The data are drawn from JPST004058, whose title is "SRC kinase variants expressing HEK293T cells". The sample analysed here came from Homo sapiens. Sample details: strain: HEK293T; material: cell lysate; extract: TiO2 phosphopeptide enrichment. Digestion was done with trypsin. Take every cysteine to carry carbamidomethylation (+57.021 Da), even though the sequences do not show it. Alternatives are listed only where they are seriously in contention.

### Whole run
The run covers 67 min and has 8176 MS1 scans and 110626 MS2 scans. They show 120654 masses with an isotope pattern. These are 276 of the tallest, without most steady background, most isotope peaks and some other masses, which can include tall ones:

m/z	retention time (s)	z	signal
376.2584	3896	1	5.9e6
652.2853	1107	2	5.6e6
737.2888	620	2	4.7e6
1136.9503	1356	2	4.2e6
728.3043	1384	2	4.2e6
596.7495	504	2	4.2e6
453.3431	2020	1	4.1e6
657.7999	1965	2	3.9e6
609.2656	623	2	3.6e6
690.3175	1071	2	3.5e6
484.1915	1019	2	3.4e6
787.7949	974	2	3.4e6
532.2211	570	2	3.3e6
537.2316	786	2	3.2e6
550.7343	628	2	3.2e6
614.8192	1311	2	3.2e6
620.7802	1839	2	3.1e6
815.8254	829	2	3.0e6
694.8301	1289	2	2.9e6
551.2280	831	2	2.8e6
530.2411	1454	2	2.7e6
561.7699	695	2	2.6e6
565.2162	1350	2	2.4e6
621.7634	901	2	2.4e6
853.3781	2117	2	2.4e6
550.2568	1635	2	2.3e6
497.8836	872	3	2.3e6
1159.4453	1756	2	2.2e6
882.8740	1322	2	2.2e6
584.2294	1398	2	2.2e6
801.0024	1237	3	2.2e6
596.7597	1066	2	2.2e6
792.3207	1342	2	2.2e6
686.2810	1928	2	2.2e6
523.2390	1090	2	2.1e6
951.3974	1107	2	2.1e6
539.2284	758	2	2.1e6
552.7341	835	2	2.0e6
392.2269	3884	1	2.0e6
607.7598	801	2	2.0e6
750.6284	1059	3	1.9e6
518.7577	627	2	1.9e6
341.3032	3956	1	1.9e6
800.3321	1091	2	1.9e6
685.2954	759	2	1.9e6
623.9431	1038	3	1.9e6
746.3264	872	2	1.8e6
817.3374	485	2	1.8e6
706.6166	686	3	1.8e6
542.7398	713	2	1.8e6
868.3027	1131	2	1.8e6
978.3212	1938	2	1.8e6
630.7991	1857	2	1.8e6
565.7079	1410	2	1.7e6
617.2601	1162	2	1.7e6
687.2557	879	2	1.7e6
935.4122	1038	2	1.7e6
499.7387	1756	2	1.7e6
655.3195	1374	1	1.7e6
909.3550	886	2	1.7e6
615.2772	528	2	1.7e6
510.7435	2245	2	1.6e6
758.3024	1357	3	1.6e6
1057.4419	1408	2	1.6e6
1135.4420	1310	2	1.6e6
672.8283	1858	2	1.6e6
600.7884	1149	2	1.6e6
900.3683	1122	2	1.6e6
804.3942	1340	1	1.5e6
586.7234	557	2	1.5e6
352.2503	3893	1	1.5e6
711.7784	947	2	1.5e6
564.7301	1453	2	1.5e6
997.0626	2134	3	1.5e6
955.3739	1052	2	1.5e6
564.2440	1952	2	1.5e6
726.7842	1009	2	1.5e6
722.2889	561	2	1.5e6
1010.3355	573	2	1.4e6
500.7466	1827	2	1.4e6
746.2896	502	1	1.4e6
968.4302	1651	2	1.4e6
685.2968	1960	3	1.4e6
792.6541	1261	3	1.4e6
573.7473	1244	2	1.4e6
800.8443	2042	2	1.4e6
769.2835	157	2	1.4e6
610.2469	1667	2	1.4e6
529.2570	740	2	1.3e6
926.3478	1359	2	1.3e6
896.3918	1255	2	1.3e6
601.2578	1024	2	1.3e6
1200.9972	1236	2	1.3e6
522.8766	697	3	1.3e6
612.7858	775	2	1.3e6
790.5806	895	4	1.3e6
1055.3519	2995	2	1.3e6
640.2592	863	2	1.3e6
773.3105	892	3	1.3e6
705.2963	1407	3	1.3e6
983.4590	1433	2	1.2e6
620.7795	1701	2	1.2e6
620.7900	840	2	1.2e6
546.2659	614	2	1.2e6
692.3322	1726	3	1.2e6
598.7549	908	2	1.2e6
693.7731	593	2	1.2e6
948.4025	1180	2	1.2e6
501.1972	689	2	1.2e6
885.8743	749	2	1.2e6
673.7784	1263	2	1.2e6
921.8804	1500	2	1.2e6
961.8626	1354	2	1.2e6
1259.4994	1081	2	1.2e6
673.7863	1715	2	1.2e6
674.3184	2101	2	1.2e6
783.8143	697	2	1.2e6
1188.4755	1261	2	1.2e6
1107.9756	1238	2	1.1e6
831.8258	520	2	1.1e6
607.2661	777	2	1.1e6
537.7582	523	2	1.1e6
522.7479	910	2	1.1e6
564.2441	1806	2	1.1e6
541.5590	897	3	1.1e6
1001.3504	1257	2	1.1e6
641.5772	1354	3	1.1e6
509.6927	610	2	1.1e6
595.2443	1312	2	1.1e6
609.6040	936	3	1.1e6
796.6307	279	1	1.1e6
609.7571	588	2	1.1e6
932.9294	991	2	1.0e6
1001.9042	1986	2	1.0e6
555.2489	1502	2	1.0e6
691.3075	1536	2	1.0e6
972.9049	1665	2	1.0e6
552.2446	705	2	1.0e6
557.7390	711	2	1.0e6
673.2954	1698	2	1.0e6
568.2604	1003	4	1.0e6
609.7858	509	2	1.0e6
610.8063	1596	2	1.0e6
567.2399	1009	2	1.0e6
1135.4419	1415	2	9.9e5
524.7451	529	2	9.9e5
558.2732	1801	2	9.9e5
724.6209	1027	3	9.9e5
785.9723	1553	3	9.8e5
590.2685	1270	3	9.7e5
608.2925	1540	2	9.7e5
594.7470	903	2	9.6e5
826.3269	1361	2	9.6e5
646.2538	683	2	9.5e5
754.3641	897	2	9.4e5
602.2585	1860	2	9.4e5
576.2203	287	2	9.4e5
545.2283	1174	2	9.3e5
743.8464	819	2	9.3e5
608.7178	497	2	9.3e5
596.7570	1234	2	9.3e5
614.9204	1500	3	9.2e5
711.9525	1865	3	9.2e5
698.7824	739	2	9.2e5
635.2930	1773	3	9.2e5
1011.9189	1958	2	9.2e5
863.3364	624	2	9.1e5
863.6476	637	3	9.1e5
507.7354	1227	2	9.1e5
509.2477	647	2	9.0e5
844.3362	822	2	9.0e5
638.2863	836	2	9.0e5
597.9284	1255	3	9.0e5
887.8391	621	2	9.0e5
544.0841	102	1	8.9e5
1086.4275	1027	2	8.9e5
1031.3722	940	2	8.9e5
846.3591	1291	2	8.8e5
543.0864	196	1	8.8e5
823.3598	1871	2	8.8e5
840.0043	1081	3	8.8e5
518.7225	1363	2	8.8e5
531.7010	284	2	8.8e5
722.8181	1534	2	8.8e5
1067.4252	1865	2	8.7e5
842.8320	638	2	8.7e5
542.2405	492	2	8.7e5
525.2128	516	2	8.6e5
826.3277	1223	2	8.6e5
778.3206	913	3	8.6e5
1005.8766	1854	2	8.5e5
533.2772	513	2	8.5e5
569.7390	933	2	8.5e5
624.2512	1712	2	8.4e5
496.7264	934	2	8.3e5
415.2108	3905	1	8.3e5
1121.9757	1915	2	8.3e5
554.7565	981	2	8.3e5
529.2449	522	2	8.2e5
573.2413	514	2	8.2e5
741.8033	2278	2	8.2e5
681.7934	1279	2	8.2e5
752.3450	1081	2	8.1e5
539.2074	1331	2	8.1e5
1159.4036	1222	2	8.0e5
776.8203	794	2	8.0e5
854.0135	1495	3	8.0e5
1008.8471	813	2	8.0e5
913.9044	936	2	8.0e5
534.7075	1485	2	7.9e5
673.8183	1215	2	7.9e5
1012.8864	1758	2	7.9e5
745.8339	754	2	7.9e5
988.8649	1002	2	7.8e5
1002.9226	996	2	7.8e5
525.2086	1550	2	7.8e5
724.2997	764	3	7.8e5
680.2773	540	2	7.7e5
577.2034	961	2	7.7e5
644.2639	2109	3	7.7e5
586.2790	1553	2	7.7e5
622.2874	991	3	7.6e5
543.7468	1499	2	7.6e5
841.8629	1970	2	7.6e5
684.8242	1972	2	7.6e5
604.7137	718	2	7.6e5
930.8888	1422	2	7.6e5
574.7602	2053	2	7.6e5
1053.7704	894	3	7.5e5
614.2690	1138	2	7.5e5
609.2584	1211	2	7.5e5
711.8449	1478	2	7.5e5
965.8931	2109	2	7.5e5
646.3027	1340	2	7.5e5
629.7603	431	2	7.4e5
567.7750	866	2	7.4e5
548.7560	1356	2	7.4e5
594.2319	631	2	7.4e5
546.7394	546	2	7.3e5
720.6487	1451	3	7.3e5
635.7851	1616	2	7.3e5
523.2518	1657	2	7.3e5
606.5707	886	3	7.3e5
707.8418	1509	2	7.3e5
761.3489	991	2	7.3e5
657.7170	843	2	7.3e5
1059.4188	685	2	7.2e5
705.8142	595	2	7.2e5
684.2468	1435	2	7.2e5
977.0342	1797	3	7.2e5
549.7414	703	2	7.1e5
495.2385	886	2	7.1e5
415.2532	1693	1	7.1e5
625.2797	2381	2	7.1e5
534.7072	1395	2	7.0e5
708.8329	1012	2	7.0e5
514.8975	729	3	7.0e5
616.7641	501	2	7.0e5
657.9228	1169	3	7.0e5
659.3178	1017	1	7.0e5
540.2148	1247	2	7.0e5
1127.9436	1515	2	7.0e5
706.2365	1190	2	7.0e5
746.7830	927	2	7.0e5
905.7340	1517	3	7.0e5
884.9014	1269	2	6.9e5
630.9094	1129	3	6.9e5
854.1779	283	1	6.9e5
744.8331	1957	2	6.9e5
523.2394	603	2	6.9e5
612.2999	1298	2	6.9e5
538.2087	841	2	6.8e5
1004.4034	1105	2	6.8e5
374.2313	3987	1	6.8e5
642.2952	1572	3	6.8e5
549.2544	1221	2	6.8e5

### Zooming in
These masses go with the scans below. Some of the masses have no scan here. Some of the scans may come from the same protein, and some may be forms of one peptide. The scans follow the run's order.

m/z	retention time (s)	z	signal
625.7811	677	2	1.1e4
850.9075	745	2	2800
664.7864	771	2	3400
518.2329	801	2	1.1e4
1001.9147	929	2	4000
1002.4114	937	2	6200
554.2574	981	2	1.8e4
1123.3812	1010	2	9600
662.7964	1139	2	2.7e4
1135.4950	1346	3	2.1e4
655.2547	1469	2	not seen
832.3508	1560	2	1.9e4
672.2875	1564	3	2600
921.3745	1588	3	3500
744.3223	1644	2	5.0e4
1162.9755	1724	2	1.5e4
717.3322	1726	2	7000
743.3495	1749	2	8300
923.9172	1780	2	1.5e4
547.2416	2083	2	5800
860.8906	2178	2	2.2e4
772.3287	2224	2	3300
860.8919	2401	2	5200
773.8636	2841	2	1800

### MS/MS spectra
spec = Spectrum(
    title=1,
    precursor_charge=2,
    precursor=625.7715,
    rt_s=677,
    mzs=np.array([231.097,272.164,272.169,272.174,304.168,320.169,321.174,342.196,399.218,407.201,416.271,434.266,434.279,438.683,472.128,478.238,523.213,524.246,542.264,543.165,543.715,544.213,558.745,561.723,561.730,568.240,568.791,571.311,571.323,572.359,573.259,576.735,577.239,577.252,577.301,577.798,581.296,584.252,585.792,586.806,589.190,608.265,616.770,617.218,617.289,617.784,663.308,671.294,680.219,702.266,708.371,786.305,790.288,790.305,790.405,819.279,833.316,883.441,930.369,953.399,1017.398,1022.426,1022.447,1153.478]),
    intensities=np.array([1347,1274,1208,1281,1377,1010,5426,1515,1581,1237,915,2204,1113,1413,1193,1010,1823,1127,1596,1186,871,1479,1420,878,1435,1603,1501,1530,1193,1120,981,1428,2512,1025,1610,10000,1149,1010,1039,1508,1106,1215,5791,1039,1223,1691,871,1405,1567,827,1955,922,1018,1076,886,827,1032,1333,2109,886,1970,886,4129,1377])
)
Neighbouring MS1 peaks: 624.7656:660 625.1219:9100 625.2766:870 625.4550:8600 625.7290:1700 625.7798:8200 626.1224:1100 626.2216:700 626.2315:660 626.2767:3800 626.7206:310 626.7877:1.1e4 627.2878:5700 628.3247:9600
Assigned peaks:
616.770	p-H2O²⁺
321.174	y3
1022.447	y8
434.266	y4
930.369	b7
1017.398	b8
708.371	y6
568.240	y9-H2O²⁺
680.219	b5
1153.478	y9
472.128	b3
571.323	y5
543.165	b4
589.190	internal-Y(+79.97)AHH
577.252	y9²⁺
543.715	b9-H2O²⁺
Peptide: PMY(+79.97)AHHISSK (prob. 0.99)
Source protein: THO complex subunit 2 (THOC2, Q8NI27)

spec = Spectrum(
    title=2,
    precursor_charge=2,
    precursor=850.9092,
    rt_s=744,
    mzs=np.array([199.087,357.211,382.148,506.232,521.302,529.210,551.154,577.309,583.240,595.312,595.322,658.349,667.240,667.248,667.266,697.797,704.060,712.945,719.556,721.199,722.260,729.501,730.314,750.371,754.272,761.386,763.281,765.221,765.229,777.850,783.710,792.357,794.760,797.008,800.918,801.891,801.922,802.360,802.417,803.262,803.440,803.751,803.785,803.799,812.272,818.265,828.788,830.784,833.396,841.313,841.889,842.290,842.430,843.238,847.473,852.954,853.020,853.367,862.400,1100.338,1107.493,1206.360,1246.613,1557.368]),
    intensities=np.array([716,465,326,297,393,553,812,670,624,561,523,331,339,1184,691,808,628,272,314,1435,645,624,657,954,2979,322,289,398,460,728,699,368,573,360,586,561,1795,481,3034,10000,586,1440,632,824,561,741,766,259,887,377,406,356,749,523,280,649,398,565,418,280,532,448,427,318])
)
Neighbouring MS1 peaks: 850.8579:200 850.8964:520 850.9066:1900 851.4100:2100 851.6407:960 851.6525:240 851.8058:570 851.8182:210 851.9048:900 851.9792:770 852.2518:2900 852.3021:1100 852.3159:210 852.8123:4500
Assigned peaks:
802.417	p-H3PO4²⁺ iso1
801.922	p-H3PO4²⁺
842.430	y8
777.850	b14²⁺
577.309	b5-H2O
730.314	y13²⁺
595.322	b5
357.211	b3
1246.613	y12-H3PO4
841.889	p-H2O²⁺
521.302	y5
658.349	y6
761.386	b7-H3PO4
Peptide: KIDTHPS(+79.97)PSHSSTVK (prob. 0.85); alternatively another sequence or form (prob. 0.15)
Source protein: THO complex subunit 2 (THOC2, Q8NI27)

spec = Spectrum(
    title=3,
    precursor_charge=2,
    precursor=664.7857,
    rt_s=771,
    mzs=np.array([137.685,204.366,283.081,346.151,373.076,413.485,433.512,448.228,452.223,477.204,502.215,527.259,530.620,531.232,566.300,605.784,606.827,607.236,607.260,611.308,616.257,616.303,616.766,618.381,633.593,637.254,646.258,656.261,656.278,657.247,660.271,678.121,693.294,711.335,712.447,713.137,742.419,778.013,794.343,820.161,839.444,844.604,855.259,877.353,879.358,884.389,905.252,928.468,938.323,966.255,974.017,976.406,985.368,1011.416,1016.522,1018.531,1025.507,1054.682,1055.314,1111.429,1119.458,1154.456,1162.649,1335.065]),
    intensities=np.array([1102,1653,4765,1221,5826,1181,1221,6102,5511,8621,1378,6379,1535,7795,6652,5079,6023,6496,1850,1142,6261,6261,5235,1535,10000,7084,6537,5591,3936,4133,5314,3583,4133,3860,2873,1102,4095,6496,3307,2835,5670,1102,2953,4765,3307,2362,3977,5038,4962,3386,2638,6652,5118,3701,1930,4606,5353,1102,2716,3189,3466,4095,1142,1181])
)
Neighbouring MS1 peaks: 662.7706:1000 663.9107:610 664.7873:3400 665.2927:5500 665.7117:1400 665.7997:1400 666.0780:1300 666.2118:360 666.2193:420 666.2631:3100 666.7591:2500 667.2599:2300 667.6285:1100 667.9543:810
Assigned peaks:
976.406	y8
646.258	y4
452.223	b5
877.353	y7
1154.456	b11
656.278	p-NH3²⁺
Peptide: GTGHVSSGY(+79.97)VER (prob. 0.90)
Source protein: Serine/threonine-protein phosphatase 4 regulatory subunit 3A (PPP4R3A, Q6IN85)

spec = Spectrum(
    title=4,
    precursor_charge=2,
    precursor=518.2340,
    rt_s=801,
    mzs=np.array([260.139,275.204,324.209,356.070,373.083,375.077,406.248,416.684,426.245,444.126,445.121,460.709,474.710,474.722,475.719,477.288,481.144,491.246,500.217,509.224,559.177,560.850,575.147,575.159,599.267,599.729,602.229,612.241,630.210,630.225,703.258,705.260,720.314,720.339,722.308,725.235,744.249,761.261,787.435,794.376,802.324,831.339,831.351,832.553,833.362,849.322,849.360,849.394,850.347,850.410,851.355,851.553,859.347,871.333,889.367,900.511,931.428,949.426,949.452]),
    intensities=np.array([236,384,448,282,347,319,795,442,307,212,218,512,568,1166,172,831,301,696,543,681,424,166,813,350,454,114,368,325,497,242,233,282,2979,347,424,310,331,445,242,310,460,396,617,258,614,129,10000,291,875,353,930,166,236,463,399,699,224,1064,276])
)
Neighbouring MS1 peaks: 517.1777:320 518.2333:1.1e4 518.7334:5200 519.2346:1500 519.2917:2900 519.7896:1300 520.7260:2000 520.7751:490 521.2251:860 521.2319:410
Assigned peaks:
849.360	y6
720.314	y5
474.722	y7²⁺
477.288	y4
406.248	y3
509.224	p-H2O²⁺
831.351	y6-H2O
630.210	b5
871.333	b7-H2O
761.261	b6
559.177	b4
889.367	b7
275.204	y2
575.159	internal-EY(+79.97)AM
373.083	internal-EY(+79.97)
Peptide: SVEY(+79.97)AMKK (prob. 0.99)
Source protein: DNA ligase 3 (LIG3, P49916)

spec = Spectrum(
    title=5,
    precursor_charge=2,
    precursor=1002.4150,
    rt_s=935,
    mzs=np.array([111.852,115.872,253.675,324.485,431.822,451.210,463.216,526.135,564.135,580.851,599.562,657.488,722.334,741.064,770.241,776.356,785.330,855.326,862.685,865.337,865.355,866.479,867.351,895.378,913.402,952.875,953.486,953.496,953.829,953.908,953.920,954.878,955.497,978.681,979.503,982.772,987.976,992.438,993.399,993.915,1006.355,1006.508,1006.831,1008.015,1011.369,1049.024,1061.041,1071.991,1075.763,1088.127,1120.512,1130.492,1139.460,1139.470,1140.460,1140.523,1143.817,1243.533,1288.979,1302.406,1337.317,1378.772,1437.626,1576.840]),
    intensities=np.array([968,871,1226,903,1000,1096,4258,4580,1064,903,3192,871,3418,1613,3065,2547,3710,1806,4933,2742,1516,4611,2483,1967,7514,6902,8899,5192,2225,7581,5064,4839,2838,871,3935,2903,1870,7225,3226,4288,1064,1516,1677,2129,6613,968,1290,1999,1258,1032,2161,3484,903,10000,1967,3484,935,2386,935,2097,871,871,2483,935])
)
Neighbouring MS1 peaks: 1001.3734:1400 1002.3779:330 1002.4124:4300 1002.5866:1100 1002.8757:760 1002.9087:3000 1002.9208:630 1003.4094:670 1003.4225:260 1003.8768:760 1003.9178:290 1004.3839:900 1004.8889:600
Assigned peaks:
913.402	b11-H3PO4
992.438	y11
1011.369	b11
785.330	b10-H3PO4
993.399	p-NH3²⁺
770.241	b9
1120.512	y12
895.378	y10
Peptide: DGSGGAS(+79.97)GTLQPSSGGGSSNSR with an M+1 precursor (prob. 0.35); alternatively DGS(+79.97)GGASGTLQPSSGGGSSNSR with an M+1 precursor (prob. 0.15); alternatively DGSGGASGT(+79.97)LQPSSGGGSSNSR with an M+1 precursor (prob. 0.10); alternatively another sequence or form (prob. 0.40)
These differ only in where the modification sits.
Source protein: Cyclin-dependent kinase 12 (CDK12, Q9NYV4), if the peptide is right

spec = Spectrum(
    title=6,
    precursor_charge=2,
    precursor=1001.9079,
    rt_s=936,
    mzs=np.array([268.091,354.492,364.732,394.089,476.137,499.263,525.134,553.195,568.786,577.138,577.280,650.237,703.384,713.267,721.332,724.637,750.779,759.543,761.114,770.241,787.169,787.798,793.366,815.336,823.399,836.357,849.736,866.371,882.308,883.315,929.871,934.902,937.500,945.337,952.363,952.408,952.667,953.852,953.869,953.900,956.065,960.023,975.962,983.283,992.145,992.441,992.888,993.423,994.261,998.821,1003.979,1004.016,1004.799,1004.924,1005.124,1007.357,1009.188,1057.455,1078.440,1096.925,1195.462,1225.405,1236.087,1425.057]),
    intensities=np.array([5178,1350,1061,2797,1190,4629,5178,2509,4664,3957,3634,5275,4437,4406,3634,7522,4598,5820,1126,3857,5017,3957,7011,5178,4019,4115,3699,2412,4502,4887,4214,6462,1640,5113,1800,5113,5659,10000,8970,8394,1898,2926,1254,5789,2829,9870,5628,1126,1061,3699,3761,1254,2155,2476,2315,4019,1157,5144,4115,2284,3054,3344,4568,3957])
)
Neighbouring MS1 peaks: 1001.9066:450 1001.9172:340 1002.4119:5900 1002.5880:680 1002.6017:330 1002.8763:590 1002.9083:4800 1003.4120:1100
Assigned peaks:
992.441	y11
992.888	p-H2O²⁺
525.134	b6
883.315	b10
770.241	b9
721.332	y8
1195.462	b13
Peptide: DGS(+79.97)GGASGTLQPSSGGGSSNSR (prob. 0.35); alternatively DGSGGAS(+79.97)GTLQPSSGGGSSNSR (prob. 0.35); alternatively DGSGGASGT(+79.97)LQPSSGGGSSNSR (prob. 0.20)
These differ only in where the modification sits.
Source protein: Cyclin-dependent kinase 12 (CDK12, Q9NYV4)

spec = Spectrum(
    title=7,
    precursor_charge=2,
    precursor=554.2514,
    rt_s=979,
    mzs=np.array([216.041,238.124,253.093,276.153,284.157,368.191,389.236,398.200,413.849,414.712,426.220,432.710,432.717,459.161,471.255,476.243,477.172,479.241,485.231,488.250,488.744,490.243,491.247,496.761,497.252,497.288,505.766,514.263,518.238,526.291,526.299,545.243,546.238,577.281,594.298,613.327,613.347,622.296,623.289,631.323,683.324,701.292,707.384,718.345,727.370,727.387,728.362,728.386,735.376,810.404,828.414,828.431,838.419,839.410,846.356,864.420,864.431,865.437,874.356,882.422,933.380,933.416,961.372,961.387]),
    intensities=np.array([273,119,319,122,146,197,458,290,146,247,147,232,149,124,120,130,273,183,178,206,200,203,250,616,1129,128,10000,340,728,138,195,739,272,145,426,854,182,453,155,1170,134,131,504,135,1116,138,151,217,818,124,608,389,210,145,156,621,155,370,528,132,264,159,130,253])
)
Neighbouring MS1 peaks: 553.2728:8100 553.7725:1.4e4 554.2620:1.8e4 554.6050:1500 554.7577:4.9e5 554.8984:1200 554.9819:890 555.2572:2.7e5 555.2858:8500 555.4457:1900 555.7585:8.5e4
Assigned peaks:
631.323	b5
545.243	p-H2O²⁺
518.238	b4
874.356	b6
477.172	y3
216.041	imm Y(ph)
933.380	y7-H2O
961.387	b7
490.243	a4
846.356	a6
701.292	y5-H2O
459.161	y3-H2O
Peptide: RTMEIY(+79.97)SK (prob. 0.90)
Source protein: Replication factor C subunit 2 (RFC2, P35250)

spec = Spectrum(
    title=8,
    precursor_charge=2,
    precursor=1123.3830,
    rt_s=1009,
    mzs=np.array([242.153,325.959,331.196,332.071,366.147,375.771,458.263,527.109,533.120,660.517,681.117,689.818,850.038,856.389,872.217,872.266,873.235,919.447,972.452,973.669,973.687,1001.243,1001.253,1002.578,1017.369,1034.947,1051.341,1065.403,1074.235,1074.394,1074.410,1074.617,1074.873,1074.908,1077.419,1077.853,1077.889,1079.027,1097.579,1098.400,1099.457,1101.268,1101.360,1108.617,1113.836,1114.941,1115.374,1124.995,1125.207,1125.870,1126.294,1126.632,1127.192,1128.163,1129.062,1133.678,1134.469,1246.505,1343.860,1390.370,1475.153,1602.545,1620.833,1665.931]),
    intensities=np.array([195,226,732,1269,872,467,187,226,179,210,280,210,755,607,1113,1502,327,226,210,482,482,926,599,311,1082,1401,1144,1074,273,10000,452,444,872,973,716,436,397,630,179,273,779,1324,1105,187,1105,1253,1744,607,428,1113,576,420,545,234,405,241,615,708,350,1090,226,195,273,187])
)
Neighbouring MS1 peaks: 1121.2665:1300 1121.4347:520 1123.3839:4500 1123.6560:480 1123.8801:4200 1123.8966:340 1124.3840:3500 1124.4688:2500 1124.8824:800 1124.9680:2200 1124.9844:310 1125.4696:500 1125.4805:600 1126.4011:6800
Assigned peaks:
1074.394	p-H3PO4²⁺
872.217	b7
1390.370	b11
1017.369	y17-H3PO4²⁺
1099.457	y9-NH3
856.389	y7
1001.253	b8
Peptide: NS(+79.97)CEGEDEEEMEHQEEGK (prob. 0.60); alternatively another sequence or form (prob. 0.40)
Source protein: Ubiquitin carboxyl-terminal hydrolase 4 (USP4, Q13107), if the peptide is right

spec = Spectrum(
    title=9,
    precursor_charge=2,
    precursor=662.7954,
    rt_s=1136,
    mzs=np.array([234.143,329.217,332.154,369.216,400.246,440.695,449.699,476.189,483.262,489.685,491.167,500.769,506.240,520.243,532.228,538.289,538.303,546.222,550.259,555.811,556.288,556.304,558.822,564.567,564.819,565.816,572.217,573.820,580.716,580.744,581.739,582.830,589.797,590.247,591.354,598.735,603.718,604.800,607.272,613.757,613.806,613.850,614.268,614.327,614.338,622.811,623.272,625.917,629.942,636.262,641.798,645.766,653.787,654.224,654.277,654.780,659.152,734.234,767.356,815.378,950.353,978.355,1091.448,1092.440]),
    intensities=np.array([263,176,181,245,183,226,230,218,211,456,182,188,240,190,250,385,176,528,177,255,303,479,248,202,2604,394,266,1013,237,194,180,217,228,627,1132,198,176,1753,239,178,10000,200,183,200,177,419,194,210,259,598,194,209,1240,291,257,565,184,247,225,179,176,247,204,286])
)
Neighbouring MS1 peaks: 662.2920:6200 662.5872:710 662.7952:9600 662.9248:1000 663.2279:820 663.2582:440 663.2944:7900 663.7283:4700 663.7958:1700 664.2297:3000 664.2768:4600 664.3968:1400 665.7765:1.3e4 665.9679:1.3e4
Assigned peaks:
613.806	p-H3PO4²⁺
653.787	p-H2O²⁺
591.354	y5
636.262	b5-H3PO4
546.222	b8²⁺
489.685	b7²⁺
234.143	y2
654.277	p-NH3²⁺
734.234	b5
978.355	b7
440.695	b7-H3PO4²⁺
1091.448	b8
580.744	b9-H2O²⁺
400.246	b3
329.217	y3-H2O
Peptide: RRSS(+79.97)S(+79.97)PFLSK (prob. 0.55); alternatively RRS(+79.97)SS(+79.97)PFLSK (prob. 0.30); alternatively another sequence or form (prob. 0.15)
These differ only in where the modification sits.
Source protein: Cyclin-dependent kinase 12 (CDK12, Q9NYV4)

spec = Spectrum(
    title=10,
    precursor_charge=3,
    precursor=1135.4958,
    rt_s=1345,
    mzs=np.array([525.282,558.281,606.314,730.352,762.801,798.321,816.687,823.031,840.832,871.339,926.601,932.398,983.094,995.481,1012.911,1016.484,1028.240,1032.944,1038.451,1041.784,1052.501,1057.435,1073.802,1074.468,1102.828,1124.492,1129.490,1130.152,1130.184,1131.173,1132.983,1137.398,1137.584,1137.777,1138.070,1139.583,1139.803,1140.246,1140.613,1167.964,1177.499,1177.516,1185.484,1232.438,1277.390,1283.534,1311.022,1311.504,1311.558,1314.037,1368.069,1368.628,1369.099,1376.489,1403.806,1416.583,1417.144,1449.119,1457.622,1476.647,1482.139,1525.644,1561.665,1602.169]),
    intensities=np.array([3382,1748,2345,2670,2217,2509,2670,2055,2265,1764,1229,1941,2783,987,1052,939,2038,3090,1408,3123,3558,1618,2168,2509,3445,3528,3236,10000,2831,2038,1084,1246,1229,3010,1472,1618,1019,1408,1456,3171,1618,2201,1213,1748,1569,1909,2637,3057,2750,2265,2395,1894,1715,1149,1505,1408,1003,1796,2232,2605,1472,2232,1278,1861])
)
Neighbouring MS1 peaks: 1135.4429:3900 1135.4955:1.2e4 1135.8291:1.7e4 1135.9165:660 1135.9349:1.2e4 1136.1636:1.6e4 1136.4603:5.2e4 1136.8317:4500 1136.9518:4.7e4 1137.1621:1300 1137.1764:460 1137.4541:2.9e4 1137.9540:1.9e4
Assigned peaks:
1052.501	b12
1102.828	p-H3PO4³⁺
1129.490	p-H2O³⁺
1167.964	y23-H2O²⁺
1311.022	y27²⁺
1368.069	y28²⁺
840.832	y15²⁺
1012.911	y19²⁺
995.481	b11
Peptide: NAVASVQNGPGGGPSSSSIGSASKSDESS(+79.97)TEETDK (prob. 0.15); alternatively NAVASVQNGPGGGPSSSSIGSASKSDES(+79.97)STEETDK (prob. 0.15); alternatively NAVASVQNGPGGGPSSSSIGSASKSDESSTEET(+79.97)DK (prob. 0.10); alternatively NAVASVQNGPGGGPSSSSIGSASKSDESST(+79.97)EETDK (prob. 0.05); alternatively another sequence or form (prob. 0.55)
These differ only in where the modification sits.
Source protein: THO complex subunit 2 (THOC2, Q8NI27), if the peptide is right

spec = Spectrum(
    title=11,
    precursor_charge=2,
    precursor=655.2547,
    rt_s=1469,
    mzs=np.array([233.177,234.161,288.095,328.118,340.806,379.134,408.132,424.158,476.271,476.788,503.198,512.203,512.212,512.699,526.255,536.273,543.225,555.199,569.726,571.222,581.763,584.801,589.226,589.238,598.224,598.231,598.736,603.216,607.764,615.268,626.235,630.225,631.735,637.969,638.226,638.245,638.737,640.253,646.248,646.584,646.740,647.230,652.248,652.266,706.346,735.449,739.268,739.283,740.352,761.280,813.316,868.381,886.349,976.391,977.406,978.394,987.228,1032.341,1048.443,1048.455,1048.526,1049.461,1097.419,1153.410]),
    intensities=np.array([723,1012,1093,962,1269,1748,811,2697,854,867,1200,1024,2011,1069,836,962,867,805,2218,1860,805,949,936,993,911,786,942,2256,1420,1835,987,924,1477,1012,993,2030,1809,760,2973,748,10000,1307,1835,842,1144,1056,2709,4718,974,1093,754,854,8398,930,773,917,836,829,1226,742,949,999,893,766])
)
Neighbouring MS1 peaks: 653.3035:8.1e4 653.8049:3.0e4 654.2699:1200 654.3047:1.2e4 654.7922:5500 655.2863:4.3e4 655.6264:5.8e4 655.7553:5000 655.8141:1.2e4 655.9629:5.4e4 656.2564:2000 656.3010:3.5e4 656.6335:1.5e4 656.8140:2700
Assigned peaks:
646.740	p-NH3²⁺
886.349	y6
739.283	y5
646.248	p-H2O²⁺
424.158	b4
569.726	y8²⁺
512.212	y7²⁺
571.222	b5
652.248	y4
503.198	y7-H2O²⁺
598.736	y9²⁺ iso1
589.226	y9-H2O²⁺
598.231	y9²⁺
640.253	b6-H2O
Peptide: NGDHFSY(+79.97)FSR (prob. 0.99)
Source protein: DNA ligase 3 (LIG3, P49916)

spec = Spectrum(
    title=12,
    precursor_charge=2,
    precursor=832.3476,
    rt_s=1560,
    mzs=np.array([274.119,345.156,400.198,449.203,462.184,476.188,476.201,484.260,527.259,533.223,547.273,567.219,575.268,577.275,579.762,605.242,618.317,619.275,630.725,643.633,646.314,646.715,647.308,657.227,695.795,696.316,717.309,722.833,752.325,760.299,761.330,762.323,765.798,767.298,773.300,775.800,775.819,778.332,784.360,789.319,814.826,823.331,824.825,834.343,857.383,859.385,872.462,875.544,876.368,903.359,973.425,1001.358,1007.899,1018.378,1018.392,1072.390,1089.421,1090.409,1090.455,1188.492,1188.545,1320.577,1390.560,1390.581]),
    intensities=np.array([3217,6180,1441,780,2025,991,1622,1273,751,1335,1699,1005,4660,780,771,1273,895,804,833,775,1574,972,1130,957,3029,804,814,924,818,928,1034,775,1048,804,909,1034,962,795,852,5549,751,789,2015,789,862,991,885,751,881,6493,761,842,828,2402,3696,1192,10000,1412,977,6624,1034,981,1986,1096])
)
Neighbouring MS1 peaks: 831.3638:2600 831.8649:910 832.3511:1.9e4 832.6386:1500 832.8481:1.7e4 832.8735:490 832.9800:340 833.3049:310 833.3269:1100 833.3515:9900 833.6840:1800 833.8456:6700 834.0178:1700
Assigned peaks:
1089.421	y9
1188.492	y10
903.359	y7
345.156	b3
789.319	y6
575.268	b5
1018.392	y8
274.119	b2
695.795	y12²⁺
462.184	internal-CAMV
547.273	a5
476.201	b4
646.314	b6
605.242	y4
1072.390	y9-NH3
1390.581	y12
761.330	b7
775.800	y13²⁺
1001.358	y8-NH3
767.298	y13-NH3²⁺
823.331	p-H2O²⁺
Peptide: LCAMVADNPSY(+79.97)NTK (prob. 0.99)
Source protein: DNA ligase 3 (LIG3, P49916)

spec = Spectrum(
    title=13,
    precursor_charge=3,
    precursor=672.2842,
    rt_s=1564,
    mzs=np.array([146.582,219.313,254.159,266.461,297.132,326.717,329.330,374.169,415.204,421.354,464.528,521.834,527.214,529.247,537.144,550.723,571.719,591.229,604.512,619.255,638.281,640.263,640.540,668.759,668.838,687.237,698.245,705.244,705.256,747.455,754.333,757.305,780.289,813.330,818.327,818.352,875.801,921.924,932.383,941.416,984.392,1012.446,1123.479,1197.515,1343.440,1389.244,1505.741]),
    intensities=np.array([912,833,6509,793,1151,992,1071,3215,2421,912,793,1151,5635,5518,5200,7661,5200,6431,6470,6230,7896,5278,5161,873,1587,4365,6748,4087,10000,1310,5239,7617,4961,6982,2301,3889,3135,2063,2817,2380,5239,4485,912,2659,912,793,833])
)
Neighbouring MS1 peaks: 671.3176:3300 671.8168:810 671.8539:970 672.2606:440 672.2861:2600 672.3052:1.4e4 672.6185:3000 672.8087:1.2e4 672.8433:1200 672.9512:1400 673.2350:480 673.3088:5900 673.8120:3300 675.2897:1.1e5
Assigned peaks:
550.723	y9-NH3²⁺
757.305	y12²⁺
1012.446	b8
687.237	y5-H2O
705.244	y5
374.169	b3
932.383	y7
1197.515	b10
818.327	y6
Peptide: EMIQHCVNANIDEAY(+79.97)K (prob. 0.90)
Source protein: Replication factor C subunit 2 (RFC2, P35250)

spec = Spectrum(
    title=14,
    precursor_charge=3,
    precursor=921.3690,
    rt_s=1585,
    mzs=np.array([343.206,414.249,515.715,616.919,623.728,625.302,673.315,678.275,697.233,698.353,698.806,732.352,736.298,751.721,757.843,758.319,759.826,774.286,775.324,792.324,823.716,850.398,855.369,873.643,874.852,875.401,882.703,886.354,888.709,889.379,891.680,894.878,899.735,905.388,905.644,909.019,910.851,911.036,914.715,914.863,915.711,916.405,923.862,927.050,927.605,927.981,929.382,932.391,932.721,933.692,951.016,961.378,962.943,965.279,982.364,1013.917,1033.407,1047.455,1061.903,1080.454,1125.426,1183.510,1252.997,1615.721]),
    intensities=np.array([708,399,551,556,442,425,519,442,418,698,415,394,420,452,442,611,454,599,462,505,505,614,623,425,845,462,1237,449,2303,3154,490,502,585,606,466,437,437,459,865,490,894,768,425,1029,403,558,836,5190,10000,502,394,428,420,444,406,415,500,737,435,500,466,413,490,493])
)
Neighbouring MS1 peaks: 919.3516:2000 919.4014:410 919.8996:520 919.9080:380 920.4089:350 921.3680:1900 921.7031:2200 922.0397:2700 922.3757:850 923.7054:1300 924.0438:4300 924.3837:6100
Assigned peaks:
932.391	b18-H3PO4²⁺
888.709	p-H3PO4³⁺
915.711	p-NH3³⁺
874.852	b17-H3PO4²⁺
916.405	y9
1047.455	y10
343.206	y3
515.715	y10-NH3²⁺
673.315	y7
1125.426	y22²⁺
961.378	b8
625.302	b12-H3PO4²⁺
923.862	b17²⁺
414.249	y4
Peptide: RQPMPS(+79.97)PSEGSLSS(+79.97)GGMDQGSDAPAR (prob. 0.25); alternatively RQPMPS(+79.97)PSEGSLS(+79.97)SGGMDQGSDAPAR (prob. 0.25); alternatively RQPMPSPS(+79.97)EGSLSS(+79.97)GGMDQGSDAPAR (prob. 0.10); alternatively RQPMPSPS(+79.97)EGSLS(+79.97)SGGMDQGSDAPAR (prob. 0.10); alternatively another sequence or form (prob. 0.30)
These differ only in where the modification sits.
Source protein: Serine/threonine-protein kinase MRCK alpha (CDC42BPA, Q5VT25), if the peptide is right

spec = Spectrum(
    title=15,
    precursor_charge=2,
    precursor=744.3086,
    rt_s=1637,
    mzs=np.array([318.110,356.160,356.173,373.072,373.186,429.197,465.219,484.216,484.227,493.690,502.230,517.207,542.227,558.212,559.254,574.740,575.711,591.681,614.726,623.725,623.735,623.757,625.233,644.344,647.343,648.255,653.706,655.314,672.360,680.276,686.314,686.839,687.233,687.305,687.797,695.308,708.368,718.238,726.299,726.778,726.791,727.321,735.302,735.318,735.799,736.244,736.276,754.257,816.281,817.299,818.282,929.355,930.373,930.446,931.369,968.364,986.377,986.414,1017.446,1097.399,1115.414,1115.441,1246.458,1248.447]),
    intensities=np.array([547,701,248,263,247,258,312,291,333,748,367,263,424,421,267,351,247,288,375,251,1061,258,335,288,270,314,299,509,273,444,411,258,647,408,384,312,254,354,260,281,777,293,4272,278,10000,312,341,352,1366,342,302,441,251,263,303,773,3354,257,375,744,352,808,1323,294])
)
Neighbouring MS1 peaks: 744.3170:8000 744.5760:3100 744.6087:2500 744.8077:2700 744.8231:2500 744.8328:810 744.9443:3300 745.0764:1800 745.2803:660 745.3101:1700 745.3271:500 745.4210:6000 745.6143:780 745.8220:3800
Assigned peaks:
735.799	p-NH3²⁺
735.302	p-H2O²⁺
986.377	y7
816.281	y5
1246.458	y9
623.735	y9²⁺
968.364	y7-H2O
493.690	y7²⁺
1097.399	y8-H2O
356.160	b3-NH3
687.233	y4
318.110	internal-MEG
655.314	b6-NH3
680.276	y10²⁺
929.355	y6
542.227	b5-NH3
558.212	y8²⁺
614.726	y9-H2O²⁺
502.230	b4
1115.414	y8
484.227	b4-H2O
695.308	p-H3PO4²⁺
559.254	b5
429.197	internal-EGLE
373.186	b3
Peptide: QLMEGLEY(+79.97)CHK (prob. 0.99)
Source protein: Cyclin-dependent kinase 12 (CDK12, Q9NYV4)

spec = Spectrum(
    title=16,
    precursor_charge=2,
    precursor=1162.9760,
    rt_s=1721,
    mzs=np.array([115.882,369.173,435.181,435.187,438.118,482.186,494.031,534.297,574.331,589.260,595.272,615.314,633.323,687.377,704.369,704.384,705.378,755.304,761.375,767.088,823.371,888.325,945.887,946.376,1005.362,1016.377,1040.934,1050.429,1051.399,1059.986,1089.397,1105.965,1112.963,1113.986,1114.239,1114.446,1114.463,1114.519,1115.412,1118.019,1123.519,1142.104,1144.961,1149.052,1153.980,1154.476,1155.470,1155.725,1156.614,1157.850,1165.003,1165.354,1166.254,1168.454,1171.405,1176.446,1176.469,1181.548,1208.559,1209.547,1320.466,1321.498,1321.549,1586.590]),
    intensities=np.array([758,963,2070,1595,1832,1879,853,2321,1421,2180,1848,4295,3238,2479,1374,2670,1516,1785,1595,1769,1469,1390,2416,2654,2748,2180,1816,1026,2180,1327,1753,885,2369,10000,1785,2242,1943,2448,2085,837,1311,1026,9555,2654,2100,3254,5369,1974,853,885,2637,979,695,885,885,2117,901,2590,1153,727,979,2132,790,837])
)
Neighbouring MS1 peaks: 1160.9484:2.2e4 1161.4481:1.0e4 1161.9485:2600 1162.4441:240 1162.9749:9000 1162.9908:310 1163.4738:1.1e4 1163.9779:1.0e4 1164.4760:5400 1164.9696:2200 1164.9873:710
Assigned peaks:
1113.986	p-H3PO4²⁺
615.314	b6-H2O
1154.476	p-NH3²⁺
633.323	b6
945.887	y19²⁺
1176.446	y11
1153.980	p-H2O²⁺
1089.397	y10
435.187	b4
761.375	b8
704.369	b7
Peptide: ADFTVVAGDEGSSTTGGSS(+79.97)EENK (prob. 0.45); alternatively ADFTVVAGDEGSSTTGGS(+79.97)SEENK (prob. 0.25); alternatively ADFTVVAGDEGSSTT(+79.97)GGSSEENK (prob. 0.05); alternatively another sequence or form (prob. 0.25)
These differ only in where the modification sits.
Source protein: DNA ligase 3 (LIG3, P49916)

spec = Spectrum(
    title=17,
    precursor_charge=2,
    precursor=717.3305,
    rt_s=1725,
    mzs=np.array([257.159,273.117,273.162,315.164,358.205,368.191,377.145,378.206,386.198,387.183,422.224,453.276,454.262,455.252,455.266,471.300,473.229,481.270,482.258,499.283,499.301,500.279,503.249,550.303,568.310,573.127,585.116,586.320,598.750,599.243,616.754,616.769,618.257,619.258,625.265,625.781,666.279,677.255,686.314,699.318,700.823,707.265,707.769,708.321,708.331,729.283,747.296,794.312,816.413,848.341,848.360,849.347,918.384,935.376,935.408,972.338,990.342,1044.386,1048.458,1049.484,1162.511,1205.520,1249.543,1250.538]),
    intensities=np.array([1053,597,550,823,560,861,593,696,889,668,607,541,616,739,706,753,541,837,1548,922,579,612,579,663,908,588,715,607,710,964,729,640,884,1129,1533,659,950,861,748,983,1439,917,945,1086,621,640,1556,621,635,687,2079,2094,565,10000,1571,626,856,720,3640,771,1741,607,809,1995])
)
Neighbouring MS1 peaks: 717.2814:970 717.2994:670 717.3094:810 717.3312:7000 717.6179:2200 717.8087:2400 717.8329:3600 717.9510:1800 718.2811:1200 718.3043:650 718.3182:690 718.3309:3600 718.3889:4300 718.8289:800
Assigned peaks:
935.376	y7
1048.458	y8
1162.511	y9
747.296	y5
482.258	b5-NH3
625.265	y10²⁺
499.283	b5
568.310	b6-H2O
386.198	b4
618.257	y4
368.191	b4-H2O
481.270	b5-H2O
315.164	internal-SNL
1249.543	y10
616.754	y10-NH3²⁺
848.341	y6
729.283	y5-H2O
816.413	b8
708.331	p-H2O²⁺
586.320	b6
Peptide: LASNLSTEDY(+79.97)IK (prob. 0.99)
Source protein: THO complex subunit 2 (THOC2, Q8NI27)

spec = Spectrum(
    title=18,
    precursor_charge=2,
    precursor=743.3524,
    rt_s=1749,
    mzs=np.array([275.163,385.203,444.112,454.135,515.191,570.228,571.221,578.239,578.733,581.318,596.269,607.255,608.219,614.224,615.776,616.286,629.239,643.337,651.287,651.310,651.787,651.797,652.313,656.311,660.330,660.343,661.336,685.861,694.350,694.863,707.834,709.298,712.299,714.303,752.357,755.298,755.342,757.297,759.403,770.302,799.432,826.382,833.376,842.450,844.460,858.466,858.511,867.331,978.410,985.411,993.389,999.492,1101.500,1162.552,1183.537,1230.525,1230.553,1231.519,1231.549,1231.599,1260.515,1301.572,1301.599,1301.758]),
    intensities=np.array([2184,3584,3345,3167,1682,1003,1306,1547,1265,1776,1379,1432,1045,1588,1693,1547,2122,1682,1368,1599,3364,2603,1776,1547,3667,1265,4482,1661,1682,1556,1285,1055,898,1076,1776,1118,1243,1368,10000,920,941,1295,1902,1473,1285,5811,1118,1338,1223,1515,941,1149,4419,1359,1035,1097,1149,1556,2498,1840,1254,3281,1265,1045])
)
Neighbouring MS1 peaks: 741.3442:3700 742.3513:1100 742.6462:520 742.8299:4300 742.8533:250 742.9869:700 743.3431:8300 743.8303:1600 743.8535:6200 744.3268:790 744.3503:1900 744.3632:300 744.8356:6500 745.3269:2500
Assigned peaks:
759.403	y7
858.466	y8
1101.500	y9
660.330	y6
385.203	b4
1301.572	y11
615.776	y10²⁺
607.255	y10-NH3²⁺
651.287	y11²⁺
826.382	b7
707.834	y12²⁺
1230.553	y10
709.298	b6-H2O
Peptide: ALAEY(+79.97)VVQQEGAK (prob. 0.99)
Source protein: Fatty acyl-CoA reductase 1 (FAR1, Q8WVX9)

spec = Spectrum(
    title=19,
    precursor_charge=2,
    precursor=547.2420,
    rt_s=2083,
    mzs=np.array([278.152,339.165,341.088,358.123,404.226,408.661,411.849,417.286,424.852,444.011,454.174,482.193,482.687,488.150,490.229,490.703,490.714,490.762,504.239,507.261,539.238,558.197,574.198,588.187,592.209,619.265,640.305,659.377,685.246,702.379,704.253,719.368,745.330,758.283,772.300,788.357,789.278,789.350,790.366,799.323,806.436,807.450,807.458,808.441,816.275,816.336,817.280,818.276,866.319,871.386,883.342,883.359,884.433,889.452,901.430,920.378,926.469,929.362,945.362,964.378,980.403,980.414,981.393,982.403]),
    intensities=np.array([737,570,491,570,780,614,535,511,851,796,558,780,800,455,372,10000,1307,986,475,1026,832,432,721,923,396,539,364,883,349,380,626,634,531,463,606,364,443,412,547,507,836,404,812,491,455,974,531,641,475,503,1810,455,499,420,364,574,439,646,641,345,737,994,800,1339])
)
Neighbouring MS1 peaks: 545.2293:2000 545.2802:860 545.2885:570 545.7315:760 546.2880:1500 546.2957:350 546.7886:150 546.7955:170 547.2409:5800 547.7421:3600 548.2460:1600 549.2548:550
Assigned peaks:
490.703	y7²⁺
883.342	y6
816.336	b6
482.193	y7-NH3²⁺
278.152	y2
980.403	y7
929.362	b7-H2O
454.174	b3
866.319	y6-NH3
640.305	y5
Peptide: LPY(+79.97)FNTMK (prob. 0.90)
Source protein: Cyclin-dependent kinase 12 (CDK12, Q9NYV4) (or a close relative)

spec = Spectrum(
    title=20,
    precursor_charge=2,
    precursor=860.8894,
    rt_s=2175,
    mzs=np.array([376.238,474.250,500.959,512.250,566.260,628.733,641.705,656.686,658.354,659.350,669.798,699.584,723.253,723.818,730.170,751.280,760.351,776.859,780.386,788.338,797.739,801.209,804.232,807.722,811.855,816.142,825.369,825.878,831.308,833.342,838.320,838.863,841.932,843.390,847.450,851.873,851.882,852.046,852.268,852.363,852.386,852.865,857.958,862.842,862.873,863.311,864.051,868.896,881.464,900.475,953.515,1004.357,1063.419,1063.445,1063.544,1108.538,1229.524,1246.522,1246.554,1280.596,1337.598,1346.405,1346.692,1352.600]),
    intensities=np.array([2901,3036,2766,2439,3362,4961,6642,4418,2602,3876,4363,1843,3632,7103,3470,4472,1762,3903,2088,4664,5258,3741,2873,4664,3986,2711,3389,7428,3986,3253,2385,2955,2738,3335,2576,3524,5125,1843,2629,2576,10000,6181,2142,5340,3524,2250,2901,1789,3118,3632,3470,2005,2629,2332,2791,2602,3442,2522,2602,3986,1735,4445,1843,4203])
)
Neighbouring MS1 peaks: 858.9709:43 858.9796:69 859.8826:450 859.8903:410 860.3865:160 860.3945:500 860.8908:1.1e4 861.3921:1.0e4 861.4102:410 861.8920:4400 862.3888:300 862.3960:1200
Assigned peaks:
851.882	p-H2O²⁺
900.475	y7
825.369	y14²⁺
1063.544	y8
1063.419	b10
658.354	y5
852.363	b9-H3PO4
Peptide: APGS(+79.97)AGHYELPWVEK (prob. 0.85); alternatively another sequence or form (prob. 0.15)
Source protein: Replication factor C subunit 2 (RFC2, P35250)

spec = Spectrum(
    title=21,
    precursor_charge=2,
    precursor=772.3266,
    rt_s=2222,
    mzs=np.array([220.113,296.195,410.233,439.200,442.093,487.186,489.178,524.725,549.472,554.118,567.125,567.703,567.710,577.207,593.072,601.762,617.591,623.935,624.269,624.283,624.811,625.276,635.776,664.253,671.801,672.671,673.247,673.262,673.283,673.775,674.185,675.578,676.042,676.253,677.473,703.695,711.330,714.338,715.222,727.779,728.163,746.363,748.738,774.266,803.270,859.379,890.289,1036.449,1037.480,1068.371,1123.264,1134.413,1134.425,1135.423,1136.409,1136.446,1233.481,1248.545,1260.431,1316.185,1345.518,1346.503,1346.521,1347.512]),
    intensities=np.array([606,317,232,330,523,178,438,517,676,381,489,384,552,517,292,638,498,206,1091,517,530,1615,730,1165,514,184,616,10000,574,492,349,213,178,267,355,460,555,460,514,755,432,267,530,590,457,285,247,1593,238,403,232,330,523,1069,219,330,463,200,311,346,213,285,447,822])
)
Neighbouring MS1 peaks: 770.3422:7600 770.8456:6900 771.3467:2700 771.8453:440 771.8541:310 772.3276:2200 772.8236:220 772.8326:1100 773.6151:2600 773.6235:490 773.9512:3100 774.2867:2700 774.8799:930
Assigned peaks:
673.262	y12²⁺
1036.449	y10-H3PO4
664.253	y12-H2O²⁺
624.269	y12-H3PO4²⁺
567.710	y10²⁺
803.270	y7
1134.413	y10
296.195	b3
890.289	y8
410.233	b4
1345.518	y12
Peptide: VVPNPFSES(+79.97)GGDMK (prob. 0.75); alternatively VVPNPFS(+79.97)ESGGDMK (prob. 0.10)
These differ only in where the modification sits.
Source protein: DNA ligase 3 (LIG3, P49916)

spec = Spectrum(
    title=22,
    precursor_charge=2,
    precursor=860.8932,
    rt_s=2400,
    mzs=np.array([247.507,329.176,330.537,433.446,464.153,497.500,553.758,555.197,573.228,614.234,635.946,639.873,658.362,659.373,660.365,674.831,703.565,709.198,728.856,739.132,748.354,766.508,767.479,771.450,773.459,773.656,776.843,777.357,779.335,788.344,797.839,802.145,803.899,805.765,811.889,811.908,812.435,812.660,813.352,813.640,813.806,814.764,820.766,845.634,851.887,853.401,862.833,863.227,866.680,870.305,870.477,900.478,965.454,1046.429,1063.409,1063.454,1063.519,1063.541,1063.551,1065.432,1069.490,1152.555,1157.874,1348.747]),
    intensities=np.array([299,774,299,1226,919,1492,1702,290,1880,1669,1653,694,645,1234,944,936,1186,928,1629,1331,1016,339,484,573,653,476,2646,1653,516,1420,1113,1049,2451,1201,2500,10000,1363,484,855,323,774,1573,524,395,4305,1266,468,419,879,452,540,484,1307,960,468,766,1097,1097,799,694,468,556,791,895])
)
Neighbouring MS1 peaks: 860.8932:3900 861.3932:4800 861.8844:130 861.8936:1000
Assigned peaks:
851.887	p-H2O²⁺
776.843	y13²⁺
1063.541	y8
464.153	b5
900.478	y7
Peptide: APGS(+79.97)AGHYELPWVEK (prob. 0.90)
Source protein: Replication factor C subunit 2 (RFC2, P35250)

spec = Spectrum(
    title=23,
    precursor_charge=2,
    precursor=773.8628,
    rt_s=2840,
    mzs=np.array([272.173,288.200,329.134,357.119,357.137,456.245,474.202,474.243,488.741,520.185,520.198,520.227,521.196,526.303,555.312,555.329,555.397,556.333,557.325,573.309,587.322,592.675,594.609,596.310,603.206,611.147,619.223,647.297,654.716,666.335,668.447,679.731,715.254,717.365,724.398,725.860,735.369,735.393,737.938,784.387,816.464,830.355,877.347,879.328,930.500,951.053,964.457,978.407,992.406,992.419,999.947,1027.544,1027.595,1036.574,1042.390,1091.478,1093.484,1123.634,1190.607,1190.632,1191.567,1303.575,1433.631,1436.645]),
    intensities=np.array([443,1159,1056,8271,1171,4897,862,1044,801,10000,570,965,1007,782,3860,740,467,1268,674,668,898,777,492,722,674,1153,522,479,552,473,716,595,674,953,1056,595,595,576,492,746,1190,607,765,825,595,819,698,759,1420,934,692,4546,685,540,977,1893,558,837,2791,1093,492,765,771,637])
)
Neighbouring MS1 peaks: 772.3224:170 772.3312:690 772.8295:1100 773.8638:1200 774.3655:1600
Assigned peaks:
520.185	b3
357.119	b2
456.245	y4
1027.544	y9
555.312	y5
1190.607	y10
1091.478	b8
992.419	b7
879.328	b6
1433.631	y11
1303.575	b10
930.500	y8
Peptide: IY(+79.97)YPDFIVPDPK (prob. 0.99)
Source protein: DNA ligase 3 (LIG3, P49916)

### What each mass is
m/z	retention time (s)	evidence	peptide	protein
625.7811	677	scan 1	PMY(+79.97)AHHISSK	THOC2
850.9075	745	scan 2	KIDTHPS(+79.97)PSHSSTVK	THOC2
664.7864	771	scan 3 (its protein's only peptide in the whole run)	GTGHVSSGY(+79.97)VER	PPP4R3A (rests on one peptide)
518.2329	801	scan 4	SVEY(+79.97)AMKK	LIG3
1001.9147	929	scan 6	DGS(+79.97)GGASGTLQPSSGGGSSNSR (site uncertain)	CDK12
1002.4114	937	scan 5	DGSGGAS(+79.97)GTLQPSSGGGSSNSR with an M+1 precursor (only a guess)	CDK12, if the peptide is right
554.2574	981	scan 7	RTMEIY(+79.97)SK	RFC2
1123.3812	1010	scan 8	NS(+79.97)CEGEDEEEMEHQEEGK (uncertain)	USP4, if the peptide is right
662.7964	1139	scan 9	RRSS(+79.97)S(+79.97)PFLSK (site uncertain)	CDK12
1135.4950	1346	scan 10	NAVASVQNGPGGGPSSSSIGSASKSDESS(+79.97)TEETDK (only a guess)	THOC2, if the peptide is right
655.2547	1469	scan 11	NGDHFSY(+79.97)FSR	LIG3
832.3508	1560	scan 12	LCAMVADNPSY(+79.97)NTK	LIG3
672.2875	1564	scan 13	EMIQHCVNANIDEAY(+79.97)K	RFC2
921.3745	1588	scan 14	RQPMPS(+79.97)PSEGSLSS(+79.97)GGMDQGSDAPAR (only a guess)	CDC42BPA, if the peptide is right
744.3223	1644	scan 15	QLMEGLEY(+79.97)CHK	CDK12
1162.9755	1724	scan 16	ADFTVVAGDEGSSTTGGSS(+79.97)EENK (site uncertain)	LIG3
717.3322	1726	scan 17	LASNLSTEDY(+79.97)IK	THOC2
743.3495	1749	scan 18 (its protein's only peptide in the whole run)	ALAEY(+79.97)VVQQEGAK	FAR1 (rests on one peptide)
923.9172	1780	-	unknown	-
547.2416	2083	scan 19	LPY(+79.97)FNTMK	CDK12 (or a close relative)
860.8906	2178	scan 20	APGS(+79.97)AGHYELPWVEK	RFC2
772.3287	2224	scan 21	VVPNPFSES(+79.97)GGDMK (site uncertain)	LIG3
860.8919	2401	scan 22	APGS(+79.97)AGHYELPWVEK	RFC2
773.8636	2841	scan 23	IY(+79.97)YPDFIVPDPK	LIG3

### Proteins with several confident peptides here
- Scans 1, 2 and 17: 3 peptides of THO complex subunit 2 (THOC2, Q8NI27). These scans cover residues 784-795, 820-829 and 1411-1425 of its 1593 residues. Scan 10 may belong here too.
- Scans 4, 11, 12, 16, 21 and 23: 6 peptides of DNA ligase 3 (LIG3, P49916). These scans cover residues 122-135, 269-282, 491-498, 519-528, 766-777 and 836-858 of its 1009 residues.
- Scans 6, 9, 15 and 19: 4 peptides of Cyclin-dependent kinase 12 (CDK12, Q9NYV4). These scans cover residues 12-33, 330-339, 842-852 and 966-973 of its 1490 residues. 1 of the peptides could also come from a close relative. Scan 5 may belong here too.
- Scans 7, 13, 20 and 22: 3 peptides of Replication factor C subunit 2 (RFC2, P35250). These scans cover residues 27-41, 156-163 and 265-280 of its 354 residues.